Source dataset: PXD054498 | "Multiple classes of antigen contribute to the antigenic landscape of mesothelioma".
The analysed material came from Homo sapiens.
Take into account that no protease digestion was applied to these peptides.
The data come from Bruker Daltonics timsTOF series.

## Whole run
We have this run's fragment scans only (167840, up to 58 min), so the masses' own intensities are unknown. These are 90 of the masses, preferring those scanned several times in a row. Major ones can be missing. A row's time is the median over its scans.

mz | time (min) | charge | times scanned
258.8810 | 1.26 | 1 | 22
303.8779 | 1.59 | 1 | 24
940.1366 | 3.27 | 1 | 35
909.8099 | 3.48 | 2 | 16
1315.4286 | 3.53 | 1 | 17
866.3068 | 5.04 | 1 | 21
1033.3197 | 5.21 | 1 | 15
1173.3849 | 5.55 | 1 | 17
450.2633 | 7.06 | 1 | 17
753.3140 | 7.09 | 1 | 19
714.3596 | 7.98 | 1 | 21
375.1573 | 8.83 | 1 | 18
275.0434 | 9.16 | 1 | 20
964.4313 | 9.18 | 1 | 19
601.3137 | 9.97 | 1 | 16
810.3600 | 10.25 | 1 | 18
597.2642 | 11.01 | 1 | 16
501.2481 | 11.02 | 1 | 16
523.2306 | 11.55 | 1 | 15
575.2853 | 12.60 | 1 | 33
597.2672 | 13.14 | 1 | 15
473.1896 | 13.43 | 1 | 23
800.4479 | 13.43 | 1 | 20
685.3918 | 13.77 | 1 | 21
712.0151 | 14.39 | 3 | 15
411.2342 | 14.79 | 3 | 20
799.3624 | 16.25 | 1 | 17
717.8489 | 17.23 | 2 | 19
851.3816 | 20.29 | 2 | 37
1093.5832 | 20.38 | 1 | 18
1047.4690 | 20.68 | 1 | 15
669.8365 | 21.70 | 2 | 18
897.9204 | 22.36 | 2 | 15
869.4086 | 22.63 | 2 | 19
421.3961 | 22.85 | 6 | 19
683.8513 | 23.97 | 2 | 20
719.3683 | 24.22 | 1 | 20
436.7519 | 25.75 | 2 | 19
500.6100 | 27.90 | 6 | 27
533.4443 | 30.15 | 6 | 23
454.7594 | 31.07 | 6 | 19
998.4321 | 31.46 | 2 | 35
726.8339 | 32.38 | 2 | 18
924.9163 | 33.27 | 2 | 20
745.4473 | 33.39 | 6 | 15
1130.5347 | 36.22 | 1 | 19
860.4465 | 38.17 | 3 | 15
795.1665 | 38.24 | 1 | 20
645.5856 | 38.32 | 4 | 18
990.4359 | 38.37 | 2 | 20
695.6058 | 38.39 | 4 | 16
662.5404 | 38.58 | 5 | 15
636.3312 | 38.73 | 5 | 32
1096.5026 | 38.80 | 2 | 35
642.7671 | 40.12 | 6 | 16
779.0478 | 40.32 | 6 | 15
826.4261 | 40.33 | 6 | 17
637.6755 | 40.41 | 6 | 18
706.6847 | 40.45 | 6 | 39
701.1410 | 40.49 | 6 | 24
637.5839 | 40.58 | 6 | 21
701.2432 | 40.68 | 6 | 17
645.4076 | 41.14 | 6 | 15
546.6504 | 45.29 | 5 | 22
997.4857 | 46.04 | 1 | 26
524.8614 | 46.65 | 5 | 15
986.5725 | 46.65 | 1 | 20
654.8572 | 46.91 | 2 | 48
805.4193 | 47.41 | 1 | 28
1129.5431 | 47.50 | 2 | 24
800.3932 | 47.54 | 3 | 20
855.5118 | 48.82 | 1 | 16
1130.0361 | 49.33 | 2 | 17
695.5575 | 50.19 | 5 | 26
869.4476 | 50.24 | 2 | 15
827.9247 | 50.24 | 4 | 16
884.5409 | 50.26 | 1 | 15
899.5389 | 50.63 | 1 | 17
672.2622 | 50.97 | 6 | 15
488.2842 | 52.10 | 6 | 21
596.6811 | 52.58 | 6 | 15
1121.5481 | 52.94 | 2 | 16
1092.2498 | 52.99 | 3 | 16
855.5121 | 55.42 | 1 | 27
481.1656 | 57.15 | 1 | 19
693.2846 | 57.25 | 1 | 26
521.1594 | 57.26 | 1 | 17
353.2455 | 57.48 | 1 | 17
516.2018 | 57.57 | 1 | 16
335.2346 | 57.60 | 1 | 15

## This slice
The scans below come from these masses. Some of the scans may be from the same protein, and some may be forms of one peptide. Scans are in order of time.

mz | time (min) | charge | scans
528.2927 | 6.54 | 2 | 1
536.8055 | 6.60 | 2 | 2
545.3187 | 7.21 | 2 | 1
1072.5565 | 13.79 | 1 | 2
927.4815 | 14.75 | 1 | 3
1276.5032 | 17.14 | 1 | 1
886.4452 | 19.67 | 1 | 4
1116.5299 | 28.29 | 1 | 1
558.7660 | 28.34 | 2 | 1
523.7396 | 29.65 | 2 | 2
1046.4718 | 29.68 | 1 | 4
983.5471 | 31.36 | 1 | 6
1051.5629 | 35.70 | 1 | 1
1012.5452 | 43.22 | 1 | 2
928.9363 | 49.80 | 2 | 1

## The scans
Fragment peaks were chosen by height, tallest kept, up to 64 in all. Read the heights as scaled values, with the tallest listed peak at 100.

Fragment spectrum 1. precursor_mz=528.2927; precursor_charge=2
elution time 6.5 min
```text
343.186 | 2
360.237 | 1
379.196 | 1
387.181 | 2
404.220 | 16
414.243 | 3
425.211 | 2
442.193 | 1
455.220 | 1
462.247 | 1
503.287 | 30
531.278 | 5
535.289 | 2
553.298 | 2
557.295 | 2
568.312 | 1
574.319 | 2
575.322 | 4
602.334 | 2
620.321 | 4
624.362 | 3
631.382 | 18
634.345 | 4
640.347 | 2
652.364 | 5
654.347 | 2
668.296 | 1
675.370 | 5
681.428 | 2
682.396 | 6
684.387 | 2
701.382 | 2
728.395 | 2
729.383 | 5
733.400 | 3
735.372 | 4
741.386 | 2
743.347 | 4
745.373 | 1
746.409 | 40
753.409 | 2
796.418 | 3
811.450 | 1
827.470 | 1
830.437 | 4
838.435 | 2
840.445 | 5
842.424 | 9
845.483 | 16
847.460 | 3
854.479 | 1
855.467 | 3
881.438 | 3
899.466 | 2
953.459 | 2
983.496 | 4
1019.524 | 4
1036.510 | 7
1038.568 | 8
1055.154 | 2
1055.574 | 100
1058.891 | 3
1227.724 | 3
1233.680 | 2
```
Best hit: [Gln->pyro-Glu]-QVVDKVTQR, firm, 99%
Protein: Sp110 nuclear body protein (SP110, Q9HB58)
Fragment assignments:
404.220 → y3
503.287 → y4
631.382 → y5
746.409 → y6
845.483 → y7
425.211 → b4
553.298 → b5
652.364 → b6
753.409 → b7
881.438 → b8
728.395 → y6-H2O
729.383 → y6-NH3
827.470 → y7-H2O
414.243 → y7-H2O++
535.289 → b5-H2O
634.345 → b6-H2O
624.362 → a6
1055.574 → parent

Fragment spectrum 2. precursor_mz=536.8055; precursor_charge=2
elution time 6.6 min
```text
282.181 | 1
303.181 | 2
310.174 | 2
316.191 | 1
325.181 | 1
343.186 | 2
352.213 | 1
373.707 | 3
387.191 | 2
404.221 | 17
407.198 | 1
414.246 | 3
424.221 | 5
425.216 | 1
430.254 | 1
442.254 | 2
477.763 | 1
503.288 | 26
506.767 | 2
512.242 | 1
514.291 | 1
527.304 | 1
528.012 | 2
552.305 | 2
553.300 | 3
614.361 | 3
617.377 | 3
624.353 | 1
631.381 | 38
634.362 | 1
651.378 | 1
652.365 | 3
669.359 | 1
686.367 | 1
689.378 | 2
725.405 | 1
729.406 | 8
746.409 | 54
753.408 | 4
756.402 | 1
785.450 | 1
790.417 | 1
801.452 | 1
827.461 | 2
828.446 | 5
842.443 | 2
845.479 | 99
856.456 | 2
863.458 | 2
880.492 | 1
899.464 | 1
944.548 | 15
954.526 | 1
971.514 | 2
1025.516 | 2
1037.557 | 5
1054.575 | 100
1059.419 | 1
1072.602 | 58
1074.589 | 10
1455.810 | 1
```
Compared with scan 1, this peptide measures about 17.03 Da heavier. Shared peaks include that scan's y3, y4, y5, y6 and y7.
Best hit: QVVDKVTQR, firm, 99%
Protein: Sp110 nuclear body protein (SP110, Q9HB58)
Fragment assignments:
404.221 → y3
503.288 → y4
631.381 → y5
316.191 → y5++
746.409 → y6
373.707 → y6++
845.479 → y7
944.548 → y8
387.191 → y3-NH3
614.361 → y5-NH3
827.461 → y7-H2O
828.446 → y7-NH3
310.174 → b3-NH3
552.305 → b5-H2O
651.378 → b6-H2O
652.365 → b6-NH3
753.408 → b7-NH3
1072.602 → parent

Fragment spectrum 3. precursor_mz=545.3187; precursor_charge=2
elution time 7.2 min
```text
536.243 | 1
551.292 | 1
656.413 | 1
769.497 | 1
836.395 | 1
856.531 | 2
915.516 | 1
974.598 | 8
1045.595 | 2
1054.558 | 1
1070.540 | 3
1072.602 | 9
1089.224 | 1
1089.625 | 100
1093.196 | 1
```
Best hit: DTSLIRKTR, good, 90%
Protein: Renin receptor (ATP6AP2, O75787)
Fragment assignments:
974.598 → y8
915.516 → b8
656.413 → y5-NH3
769.497 → y6-NH3
856.531 → y7-NH3
1089.625 → parent

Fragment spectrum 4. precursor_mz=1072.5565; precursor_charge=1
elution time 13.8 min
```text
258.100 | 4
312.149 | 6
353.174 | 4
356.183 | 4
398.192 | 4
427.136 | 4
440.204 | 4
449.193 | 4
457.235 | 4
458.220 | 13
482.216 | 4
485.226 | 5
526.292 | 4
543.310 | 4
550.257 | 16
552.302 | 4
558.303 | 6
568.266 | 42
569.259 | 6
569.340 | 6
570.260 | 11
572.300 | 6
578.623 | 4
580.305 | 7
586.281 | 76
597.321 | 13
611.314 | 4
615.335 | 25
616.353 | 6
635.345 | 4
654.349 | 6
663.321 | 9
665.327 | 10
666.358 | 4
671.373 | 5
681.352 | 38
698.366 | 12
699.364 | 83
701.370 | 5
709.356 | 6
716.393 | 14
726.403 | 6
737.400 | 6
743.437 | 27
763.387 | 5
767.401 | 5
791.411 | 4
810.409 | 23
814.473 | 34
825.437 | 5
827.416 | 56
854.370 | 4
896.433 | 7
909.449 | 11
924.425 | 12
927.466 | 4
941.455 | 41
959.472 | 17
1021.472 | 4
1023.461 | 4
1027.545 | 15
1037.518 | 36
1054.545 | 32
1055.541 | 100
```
Best hit: EEAKQIQNL, firm, 99%
Protein: cAMP-dependent protein kinase type I-alpha regulatory subunit (PRKAR1A, P10644)
Fragment assignments:
615.335 → y5
743.437 → y6
814.473 → y7
458.220 → b4
586.281 → b5
699.364 → b6
827.416 → b7
941.455 → b8
726.403 → y6-NH3
440.204 → b4-H2O
568.266 → b5-H2O
569.259 → b5-NH3
681.352 → b6-H2O
810.409 → b7-NH3
924.425 → b8-NH3
671.373 → a6
1054.545 → parent-H2O
1055.541 → parent-NH3
457.235 → int. EAKQ

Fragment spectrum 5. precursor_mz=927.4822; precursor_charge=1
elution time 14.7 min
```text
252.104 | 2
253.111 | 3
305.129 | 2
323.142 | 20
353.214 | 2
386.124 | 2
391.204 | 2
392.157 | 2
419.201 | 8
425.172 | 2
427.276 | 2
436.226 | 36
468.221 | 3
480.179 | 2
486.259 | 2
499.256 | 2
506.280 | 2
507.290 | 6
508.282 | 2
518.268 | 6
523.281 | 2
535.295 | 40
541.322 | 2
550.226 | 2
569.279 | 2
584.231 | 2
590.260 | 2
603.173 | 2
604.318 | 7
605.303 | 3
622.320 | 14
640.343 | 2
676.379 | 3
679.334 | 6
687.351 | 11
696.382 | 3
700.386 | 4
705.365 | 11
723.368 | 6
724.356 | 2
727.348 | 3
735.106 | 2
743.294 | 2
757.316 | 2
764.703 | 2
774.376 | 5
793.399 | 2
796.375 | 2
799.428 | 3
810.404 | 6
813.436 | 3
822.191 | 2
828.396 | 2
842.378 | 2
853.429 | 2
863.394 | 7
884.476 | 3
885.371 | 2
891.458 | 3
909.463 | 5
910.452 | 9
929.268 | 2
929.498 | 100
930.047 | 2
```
Best hit: NHAIVSTSV, firm, 99%
Protein: 26S proteasome regulatory subunit 4 (PSMC1, P62191)
Fragment assignments:
676.379 → y7
813.436 → y8
252.104 → b2
323.142 → b3
436.226 → b4
535.295 → b5
622.320 → b6
723.368 → b7
810.404 → b8
419.201 → b4-NH3
518.268 → b5-NH3
604.318 → b6-H2O
605.303 → b6-NH3
705.365 → b7-H2O
507.290 → a5
909.463 → parent-H2O
910.452 → parent-NH3

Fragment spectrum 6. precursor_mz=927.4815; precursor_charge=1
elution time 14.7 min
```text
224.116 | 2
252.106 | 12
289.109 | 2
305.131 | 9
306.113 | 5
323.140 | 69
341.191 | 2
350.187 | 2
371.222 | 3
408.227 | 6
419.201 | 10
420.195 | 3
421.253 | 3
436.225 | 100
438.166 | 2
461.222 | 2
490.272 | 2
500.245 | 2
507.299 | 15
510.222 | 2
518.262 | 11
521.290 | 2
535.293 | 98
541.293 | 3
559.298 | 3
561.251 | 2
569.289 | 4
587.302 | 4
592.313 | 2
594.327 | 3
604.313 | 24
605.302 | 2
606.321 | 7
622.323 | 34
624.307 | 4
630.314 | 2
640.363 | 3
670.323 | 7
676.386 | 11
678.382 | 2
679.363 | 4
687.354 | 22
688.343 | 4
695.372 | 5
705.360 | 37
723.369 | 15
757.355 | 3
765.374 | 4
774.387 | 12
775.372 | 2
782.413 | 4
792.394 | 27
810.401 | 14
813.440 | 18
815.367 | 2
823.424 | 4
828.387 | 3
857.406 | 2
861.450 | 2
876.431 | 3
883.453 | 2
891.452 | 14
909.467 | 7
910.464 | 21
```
The same precursor as scan 5 and at about the same time. Shared peaks include that scan's b3, b4, b5, b6, b7, b8, y7 and y8.
Best hit: NHAIVSTSV, firm, 99%
Protein: 26S proteasome regulatory subunit 4 (PSMC1, P62191)
Fragment assignments:
676.386 → y7
813.440 → y8
252.106 → b2
323.140 → b3
436.225 → b4
535.293 → b5
622.323 → b6
723.369 → b7
810.401 → b8
419.201 → b4-NH3
518.262 → b5-NH3
604.313 → b6-H2O
605.302 → b6-NH3
705.360 → b7-H2O
792.394 → b8-H2O
408.227 → a4
507.299 → a5
594.327 → a6
695.372 → a7
782.413 → a8
909.467 → parent-H2O
371.222 → int. AIVS
421.253 → int. HAIV

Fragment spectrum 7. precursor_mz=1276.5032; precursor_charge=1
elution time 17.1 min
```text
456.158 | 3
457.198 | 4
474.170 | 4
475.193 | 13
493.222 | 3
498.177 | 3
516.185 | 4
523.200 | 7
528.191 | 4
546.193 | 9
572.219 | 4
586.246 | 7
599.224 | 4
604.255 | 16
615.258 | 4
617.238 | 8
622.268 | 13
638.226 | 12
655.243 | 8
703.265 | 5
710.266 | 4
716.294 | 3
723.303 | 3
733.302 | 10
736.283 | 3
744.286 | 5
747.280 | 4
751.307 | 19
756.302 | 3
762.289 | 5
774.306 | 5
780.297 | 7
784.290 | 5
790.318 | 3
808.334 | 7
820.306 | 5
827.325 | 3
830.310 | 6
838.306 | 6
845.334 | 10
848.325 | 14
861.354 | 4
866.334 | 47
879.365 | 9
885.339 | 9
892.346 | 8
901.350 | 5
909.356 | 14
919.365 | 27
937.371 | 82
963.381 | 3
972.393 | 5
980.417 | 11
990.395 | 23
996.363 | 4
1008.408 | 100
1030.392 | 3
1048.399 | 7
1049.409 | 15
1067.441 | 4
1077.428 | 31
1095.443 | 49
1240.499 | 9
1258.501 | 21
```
Best hit: EVYTEEDAASY, firm, 99%
Protein: cAMP-dependent protein kinase type I-alpha regulatory subunit (PRKAR1A, P10644)
Fragment assignments:
655.243 → y6
784.290 → y7
885.339 → y8
1048.399 → y9
493.222 → b4
622.268 → b5
751.307 → b6
866.334 → b7
937.371 → b8
1008.408 → b9
1095.443 → b10
1030.392 → y9-H2O
604.255 → b5-H2O
733.302 → b6-H2O
848.325 → b7-H2O
919.365 → b8-H2O
990.395 → b9-H2O
1077.428 → b10-H2O
723.303 → a6
980.417 → a9
1067.441 → a10
1258.501 → parent-H2O
523.200 → int. YTEE

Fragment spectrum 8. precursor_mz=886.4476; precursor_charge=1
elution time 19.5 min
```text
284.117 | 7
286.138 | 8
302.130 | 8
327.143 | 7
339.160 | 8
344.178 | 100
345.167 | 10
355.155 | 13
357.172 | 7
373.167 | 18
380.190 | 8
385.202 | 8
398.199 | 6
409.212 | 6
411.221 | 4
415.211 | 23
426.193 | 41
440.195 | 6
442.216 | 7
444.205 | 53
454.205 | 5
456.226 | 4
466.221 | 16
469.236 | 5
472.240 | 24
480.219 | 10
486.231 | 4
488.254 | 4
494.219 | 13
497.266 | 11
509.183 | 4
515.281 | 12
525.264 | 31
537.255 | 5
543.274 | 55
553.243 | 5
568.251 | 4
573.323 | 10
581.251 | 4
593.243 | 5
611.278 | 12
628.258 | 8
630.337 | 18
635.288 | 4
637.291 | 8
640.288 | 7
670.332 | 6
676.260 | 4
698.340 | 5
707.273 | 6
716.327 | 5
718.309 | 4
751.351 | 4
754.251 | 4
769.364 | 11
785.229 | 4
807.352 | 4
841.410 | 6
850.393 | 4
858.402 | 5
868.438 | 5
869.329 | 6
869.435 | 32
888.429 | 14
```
Best hit: VAVDSAPEV, firm, 98%
Protein: Pre-mRNA-processing factor 17 (CDC40, O60508)
Fragment assignments:
344.178 → y3
415.211 → y4
716.327 → y7
385.202 → b4
472.240 → b5
543.274 → b6
769.364 → b8
698.340 → y7-H2O
525.264 → b6-H2O
751.351 → b8-H2O
515.281 → a6
868.438 → parent-H2O
869.435 → parent-NH3
284.117 → int. VDS-H2O
286.138 → int. AVD
302.130 → int. VDS
373.167 → int. AVDS

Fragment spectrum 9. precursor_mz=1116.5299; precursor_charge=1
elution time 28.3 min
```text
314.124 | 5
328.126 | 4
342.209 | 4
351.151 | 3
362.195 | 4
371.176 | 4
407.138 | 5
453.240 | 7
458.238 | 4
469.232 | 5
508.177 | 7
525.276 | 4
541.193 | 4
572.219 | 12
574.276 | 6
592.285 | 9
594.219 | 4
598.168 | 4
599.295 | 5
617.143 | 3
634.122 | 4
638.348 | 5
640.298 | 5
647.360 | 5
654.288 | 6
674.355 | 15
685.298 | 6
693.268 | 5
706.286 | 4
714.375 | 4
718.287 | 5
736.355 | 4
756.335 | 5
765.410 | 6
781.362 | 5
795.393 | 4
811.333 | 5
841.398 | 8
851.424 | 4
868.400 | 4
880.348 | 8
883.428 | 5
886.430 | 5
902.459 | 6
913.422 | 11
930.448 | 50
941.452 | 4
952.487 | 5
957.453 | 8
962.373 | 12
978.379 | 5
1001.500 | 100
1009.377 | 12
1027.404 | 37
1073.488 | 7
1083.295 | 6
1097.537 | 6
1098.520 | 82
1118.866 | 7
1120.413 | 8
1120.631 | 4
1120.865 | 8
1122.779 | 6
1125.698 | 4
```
Best hit: DTPEEIARW, firm, 99%
Protein: FMR1-interacting protein NUFIP1 (NUFIP1, Q9UHK0)
Fragment assignments:
674.355 → y5
1001.500 → y8
572.219 → b5
685.298 → b6
756.335 → b7
883.428 → y7-NH3
1098.520 → parent-H2O
469.232 → int. PEEI

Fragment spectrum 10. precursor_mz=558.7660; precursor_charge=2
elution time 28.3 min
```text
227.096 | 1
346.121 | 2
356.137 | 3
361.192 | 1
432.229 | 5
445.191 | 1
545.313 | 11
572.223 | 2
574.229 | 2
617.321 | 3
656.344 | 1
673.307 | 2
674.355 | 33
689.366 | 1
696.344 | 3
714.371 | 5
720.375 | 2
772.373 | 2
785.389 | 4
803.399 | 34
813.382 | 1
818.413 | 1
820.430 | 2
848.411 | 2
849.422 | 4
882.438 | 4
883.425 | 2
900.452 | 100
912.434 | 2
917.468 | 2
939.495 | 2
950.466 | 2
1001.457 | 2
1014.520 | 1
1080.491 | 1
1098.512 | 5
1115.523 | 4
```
Best hit: DTPEEIARW, firm, 99%
Protein: FMR1-interacting protein NUFIP1 (NUFIP1, Q9UHK0)
Fragment assignments:
361.192 → y2
432.229 → y3
545.313 → y4
674.355 → y5
803.399 → y6
900.452 → y7
572.223 → b5
912.434 → b8
656.344 → y5-H2O
785.389 → y6-H2O
882.438 → y7-H2O
883.425 → y7-NH3
227.096 → int. PE
356.137 → int. PEE

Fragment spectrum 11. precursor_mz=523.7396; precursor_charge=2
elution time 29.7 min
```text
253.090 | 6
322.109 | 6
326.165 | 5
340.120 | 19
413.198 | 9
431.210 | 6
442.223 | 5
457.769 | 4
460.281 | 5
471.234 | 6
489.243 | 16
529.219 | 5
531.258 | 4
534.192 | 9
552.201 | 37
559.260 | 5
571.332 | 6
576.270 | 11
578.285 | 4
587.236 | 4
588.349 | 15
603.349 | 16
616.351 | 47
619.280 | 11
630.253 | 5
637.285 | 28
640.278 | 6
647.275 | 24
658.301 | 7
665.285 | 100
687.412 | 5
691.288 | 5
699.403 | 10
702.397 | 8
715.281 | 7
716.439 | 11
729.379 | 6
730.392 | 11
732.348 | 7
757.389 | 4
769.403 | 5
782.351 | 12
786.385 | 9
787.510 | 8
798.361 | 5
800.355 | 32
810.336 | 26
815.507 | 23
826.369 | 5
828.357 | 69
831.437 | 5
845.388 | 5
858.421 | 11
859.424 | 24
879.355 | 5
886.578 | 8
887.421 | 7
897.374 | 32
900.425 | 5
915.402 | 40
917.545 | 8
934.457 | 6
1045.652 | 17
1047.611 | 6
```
Best hit: DHSPDLYSL, firm, 99%
Protein: Renin receptor (ATP6AP2, O75787)
Fragment assignments:
253.090 → b2
340.120 → b3
552.201 → b5
665.285 → b6
828.357 → b7
915.402 → b8
322.109 → b3-H2O
534.192 → b5-H2O
647.275 → b6-H2O
810.336 → b7-H2O
897.374 → b8-H2O
637.285 → a6
800.355 → a7
326.165 → int. PDL
413.198 → int. SPDL
576.270 → int. PDLYS

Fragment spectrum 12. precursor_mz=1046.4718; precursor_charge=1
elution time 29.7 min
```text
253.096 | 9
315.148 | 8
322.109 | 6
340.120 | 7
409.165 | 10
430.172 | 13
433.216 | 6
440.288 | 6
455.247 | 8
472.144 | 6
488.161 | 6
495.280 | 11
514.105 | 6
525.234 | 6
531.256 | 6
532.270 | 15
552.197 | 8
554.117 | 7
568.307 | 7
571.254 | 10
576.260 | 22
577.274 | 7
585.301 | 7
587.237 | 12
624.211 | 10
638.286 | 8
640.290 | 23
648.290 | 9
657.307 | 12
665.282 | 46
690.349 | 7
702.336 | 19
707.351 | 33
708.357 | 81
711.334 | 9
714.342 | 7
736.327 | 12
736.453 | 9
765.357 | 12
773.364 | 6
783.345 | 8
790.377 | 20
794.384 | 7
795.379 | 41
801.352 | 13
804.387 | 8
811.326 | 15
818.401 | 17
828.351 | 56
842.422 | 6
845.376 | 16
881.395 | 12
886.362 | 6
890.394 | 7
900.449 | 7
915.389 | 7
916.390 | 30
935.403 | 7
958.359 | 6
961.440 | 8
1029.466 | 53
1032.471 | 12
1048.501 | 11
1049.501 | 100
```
The same neutral mass as scan 11, in a different charge state and at about the same time. The peaks in common include that scan's b2, b3, b5, b6, b7 and b8.
Best hit: DHSPDLYSL, firm, 99%
Protein: Renin receptor (ATP6AP2, O75787)
Fragment assignments:
495.280 → y4
707.351 → y6
794.384 → y7
253.096 → b2
340.120 → b3
552.197 → b5
665.282 → b6
828.351 → b7
915.389 → b8
1029.466 → parent-NH3
576.260 → int. PDLYS

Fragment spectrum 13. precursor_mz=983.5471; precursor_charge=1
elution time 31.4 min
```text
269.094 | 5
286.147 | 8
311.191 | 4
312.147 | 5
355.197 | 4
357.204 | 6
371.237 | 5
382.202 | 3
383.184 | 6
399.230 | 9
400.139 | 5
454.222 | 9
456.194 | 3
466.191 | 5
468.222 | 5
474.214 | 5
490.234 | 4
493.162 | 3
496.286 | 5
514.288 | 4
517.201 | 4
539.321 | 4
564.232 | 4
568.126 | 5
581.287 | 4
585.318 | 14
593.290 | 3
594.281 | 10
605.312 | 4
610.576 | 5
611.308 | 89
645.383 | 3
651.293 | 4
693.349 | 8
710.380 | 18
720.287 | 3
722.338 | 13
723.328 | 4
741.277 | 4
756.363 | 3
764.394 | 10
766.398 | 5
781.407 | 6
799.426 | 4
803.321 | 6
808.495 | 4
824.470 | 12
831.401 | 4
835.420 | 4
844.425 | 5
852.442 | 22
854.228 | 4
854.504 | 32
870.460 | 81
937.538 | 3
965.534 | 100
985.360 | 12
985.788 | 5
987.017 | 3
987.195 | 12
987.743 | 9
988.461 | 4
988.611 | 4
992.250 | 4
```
Best hit: ERIPDVAAL, firm, 99%
Protein: Renin receptor (ATP6AP2, O75787)
Fragment assignments:
585.318 → y6
854.504 → y8
286.147 → b2
399.230 → b3
496.286 → b4
611.308 → b5
710.380 → b6
781.407 → b7
852.442 → b8
593.290 → b5-H2O
594.281 → b5-NH3
693.349 → b6-NH3
764.394 → b7-NH3
835.420 → b8-NH3
371.237 → a3
965.534 → parent-H2O
312.147 → int. PDV
383.184 → int. PDVA
454.222 → int. PDVAA

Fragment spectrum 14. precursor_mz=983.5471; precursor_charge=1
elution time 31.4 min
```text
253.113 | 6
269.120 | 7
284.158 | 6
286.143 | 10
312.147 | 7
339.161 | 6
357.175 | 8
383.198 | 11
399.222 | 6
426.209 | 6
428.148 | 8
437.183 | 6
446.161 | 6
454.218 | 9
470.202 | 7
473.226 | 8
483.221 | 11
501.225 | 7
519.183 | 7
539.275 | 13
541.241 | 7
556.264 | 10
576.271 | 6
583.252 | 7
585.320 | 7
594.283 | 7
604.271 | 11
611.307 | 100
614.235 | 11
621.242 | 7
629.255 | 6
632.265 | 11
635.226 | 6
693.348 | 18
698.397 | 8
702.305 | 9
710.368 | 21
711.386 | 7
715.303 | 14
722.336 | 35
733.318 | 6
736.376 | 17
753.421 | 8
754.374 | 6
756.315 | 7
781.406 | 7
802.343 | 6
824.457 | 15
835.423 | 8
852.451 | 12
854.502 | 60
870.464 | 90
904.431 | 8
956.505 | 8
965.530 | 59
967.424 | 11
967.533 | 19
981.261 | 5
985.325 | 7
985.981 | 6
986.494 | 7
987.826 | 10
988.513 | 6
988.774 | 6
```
The same precursor as scan 13 and at about the same time. The peaks in common include that scan's b2, b3, b5, b6, b7, b8, y6 and y8.
Best hit: ERIPDVAAL, firm, 99%
Protein: Renin receptor (ATP6AP2, O75787)
Fragment assignments:
585.320 → y6
698.397 → y7
854.502 → y8
286.143 → b2
399.222 → b3
611.307 → b5
710.368 → b6
781.406 → b7
852.451 → b8
594.283 → b5-NH3
693.348 → b6-NH3
835.423 → b8-NH3
753.421 → a7
824.457 → a8
965.530 → parent-H2O
312.147 → int. PDV
357.175 → int. DVAA
454.218 → int. PDVAA

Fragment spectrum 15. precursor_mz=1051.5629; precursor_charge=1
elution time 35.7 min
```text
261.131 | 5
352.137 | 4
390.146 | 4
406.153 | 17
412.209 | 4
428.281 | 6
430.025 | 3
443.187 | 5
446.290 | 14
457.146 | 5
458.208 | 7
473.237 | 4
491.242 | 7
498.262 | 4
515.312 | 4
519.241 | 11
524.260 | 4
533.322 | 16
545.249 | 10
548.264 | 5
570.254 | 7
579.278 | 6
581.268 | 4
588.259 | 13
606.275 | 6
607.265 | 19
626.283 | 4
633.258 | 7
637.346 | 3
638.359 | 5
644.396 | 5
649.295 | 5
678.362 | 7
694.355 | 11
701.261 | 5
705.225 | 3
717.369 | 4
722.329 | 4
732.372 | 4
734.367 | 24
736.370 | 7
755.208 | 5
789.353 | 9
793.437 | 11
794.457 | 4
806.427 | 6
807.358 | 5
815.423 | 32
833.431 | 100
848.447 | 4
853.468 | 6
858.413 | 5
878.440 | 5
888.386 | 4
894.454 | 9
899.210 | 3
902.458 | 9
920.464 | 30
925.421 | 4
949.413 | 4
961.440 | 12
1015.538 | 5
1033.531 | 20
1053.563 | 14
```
Best hit: EEFLSKVSI, firm, 99%
Protein: cAMP-dependent protein kinase type I-alpha regulatory subunit (PRKAR1A, P10644) (or a close relative)
Fragment assignments:
446.290 → y4
533.322 → y5
406.153 → b3
519.241 → b4
606.275 → b5
734.367 → b6
833.431 → b7
920.464 → b8
428.281 → y4-H2O
515.312 → y5-H2O
588.259 → b5-H2O
815.423 → b7-H2O
902.458 → b8-H2O
491.242 → a4
1033.531 → parent-H2O

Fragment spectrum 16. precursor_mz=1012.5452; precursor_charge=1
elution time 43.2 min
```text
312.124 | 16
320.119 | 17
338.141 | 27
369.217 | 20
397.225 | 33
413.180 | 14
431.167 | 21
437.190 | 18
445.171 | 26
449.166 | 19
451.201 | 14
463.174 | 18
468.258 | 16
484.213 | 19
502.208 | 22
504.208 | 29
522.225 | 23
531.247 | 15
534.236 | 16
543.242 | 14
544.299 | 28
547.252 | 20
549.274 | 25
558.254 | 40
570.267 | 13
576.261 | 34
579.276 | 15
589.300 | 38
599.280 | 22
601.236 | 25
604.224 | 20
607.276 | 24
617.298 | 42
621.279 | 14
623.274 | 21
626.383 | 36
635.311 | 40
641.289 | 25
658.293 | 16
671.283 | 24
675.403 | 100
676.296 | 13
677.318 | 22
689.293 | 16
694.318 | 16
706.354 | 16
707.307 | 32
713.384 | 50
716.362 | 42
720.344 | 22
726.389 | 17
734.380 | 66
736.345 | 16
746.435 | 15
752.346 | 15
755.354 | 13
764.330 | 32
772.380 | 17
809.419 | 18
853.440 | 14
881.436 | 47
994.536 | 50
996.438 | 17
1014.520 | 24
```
Best hit: EHAPSIVFI, firm, 99%
Protein: 26S proteasome regulatory subunit 4 (PSMC1, P62191)
Fragment assignments:
675.403 → y6
746.435 → y7
338.141 → b3
522.225 → b5
635.311 → b6
734.380 → b7
881.436 → b8
504.208 → b5-H2O
617.298 → b6-H2O
716.362 → b7-H2O
853.440 → a8
994.536 → parent-H2O
544.299 → int. PSIVF

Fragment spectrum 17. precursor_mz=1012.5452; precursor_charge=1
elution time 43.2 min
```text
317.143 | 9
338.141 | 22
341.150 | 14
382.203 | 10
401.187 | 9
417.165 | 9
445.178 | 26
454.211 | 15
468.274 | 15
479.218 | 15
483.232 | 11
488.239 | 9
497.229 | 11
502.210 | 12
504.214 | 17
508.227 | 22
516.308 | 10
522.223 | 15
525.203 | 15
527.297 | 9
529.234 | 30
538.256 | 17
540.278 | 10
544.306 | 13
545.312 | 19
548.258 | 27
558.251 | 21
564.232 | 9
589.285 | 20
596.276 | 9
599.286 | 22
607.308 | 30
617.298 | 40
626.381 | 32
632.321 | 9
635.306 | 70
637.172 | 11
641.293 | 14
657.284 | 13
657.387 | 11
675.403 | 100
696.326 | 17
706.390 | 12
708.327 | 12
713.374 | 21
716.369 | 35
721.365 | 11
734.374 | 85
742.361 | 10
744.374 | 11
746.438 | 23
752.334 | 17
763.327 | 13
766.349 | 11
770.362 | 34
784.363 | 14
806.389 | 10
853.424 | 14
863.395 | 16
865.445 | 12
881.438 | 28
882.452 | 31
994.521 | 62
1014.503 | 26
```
Same precursor as scan 16 and at about the same time. The peaks in common include that scan's b3, b5, b6, b7, b8, y6 and y7.
Best hit: EHAPSIVFI, firm, 99%
Protein: 26S proteasome regulatory subunit 4 (PSMC1, P62191)
Fragment assignments:
675.403 → y6
746.438 → y7
338.141 → b3
522.223 → b5
635.306 → b6
734.374 → b7
881.438 → b8
657.387 → y6-H2O
504.214 → b5-H2O
617.298 → b6-H2O
716.369 → b7-H2O
607.308 → a6
994.521 → parent-H2O
544.306 → int. PSIVF
882.452 → b8 isotope

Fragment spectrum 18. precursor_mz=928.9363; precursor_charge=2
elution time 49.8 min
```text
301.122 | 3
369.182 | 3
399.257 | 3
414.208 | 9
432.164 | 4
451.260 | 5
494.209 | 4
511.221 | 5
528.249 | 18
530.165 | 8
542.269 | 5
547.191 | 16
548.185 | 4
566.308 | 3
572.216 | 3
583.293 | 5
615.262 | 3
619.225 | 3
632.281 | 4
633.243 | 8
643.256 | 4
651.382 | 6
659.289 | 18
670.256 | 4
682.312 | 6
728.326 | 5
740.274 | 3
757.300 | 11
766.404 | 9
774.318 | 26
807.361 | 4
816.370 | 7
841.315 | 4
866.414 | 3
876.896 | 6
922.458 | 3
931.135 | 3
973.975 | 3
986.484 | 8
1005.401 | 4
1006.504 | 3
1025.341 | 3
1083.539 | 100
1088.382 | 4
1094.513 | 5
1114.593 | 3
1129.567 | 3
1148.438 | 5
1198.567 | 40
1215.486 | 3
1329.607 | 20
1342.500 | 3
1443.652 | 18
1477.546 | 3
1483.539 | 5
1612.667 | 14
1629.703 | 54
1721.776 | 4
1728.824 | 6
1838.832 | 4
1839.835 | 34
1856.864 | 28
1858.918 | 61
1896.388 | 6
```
Best hit: NIWNMDPGYDSIIYR, firm, 99%
Protein: Renin receptor (ATP6AP2, O75787)
Fragment assignments:
451.260 → y3
651.382 → y5
766.404 → y6
986.484 → y8
1083.539 → y9
542.269 → y9++
1198.567 → y10
1329.607 → y11
1443.652 → y12
1629.703 → y13
414.208 → b3
528.249 → b4
659.289 → b5
774.318 → b6
1612.667 → y13-NH3
511.221 → b4-NH3
757.300 → b6-NH3
1856.864 → parent
301.122 → int. WN
432.164 → int. WNM
547.191 → int. WNMD
548.185 → int. WNMD isotope

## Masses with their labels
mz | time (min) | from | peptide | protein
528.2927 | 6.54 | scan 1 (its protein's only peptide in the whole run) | [Gln->pyro-Glu]-QVVDKVTQR | SP110 (rests on one peptide)
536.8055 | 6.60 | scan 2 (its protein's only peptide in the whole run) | QVVDKVTQR | SP110 (rests on one peptide)
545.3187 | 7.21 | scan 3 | DTSLIRKTR | ATP6AP2
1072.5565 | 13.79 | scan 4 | EEAKQIQNL | PRKAR1A
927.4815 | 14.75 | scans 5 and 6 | NHAIVSTSV | PSMC1
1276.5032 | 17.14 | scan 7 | EVYTEEDAASY | PRKAR1A
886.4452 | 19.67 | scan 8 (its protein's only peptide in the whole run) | VAVDSAPEV | CDC40 (rests on one peptide)
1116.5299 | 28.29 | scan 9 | DTPEEIARW | NUFIP1
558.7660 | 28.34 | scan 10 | DTPEEIARW | NUFIP1
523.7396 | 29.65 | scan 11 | DHSPDLYSL | ATP6AP2
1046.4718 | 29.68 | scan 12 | DHSPDLYSL | ATP6AP2
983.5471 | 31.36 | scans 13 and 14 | ERIPDVAAL | ATP6AP2
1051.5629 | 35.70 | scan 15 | EEFLSKVSI | PRKAR1A (or a close relative)
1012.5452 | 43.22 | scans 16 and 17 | EHAPSIVFI | PSMC1
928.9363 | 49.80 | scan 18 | NIWNMDPGYDSIIYR | ATP6AP2

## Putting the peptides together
- Scans 3, 11, 12, 13, 14 and 18: 4 peptides of Renin receptor (ATP6AP2, O75787). These scans cover residues 40-48, 206-214, 270-278 and 327-341 of its 350 residues.
- Scans 4, 7 and 15: 3 peptides of cAMP-dependent protein kinase type I-alpha regulatory subunit (PRKAR1A, P10644). These scans cover residues 60-68, 103-113 and 247-255 of its 381 residues. 1 of the peptides could also come from a close relative.
- Scans 5, 6, 16 and 17: 2 peptides of 26S proteasome regulatory subunit 4 (PSMC1, P62191). These scans cover residues 119-127 and 276-284 of its 440 residues.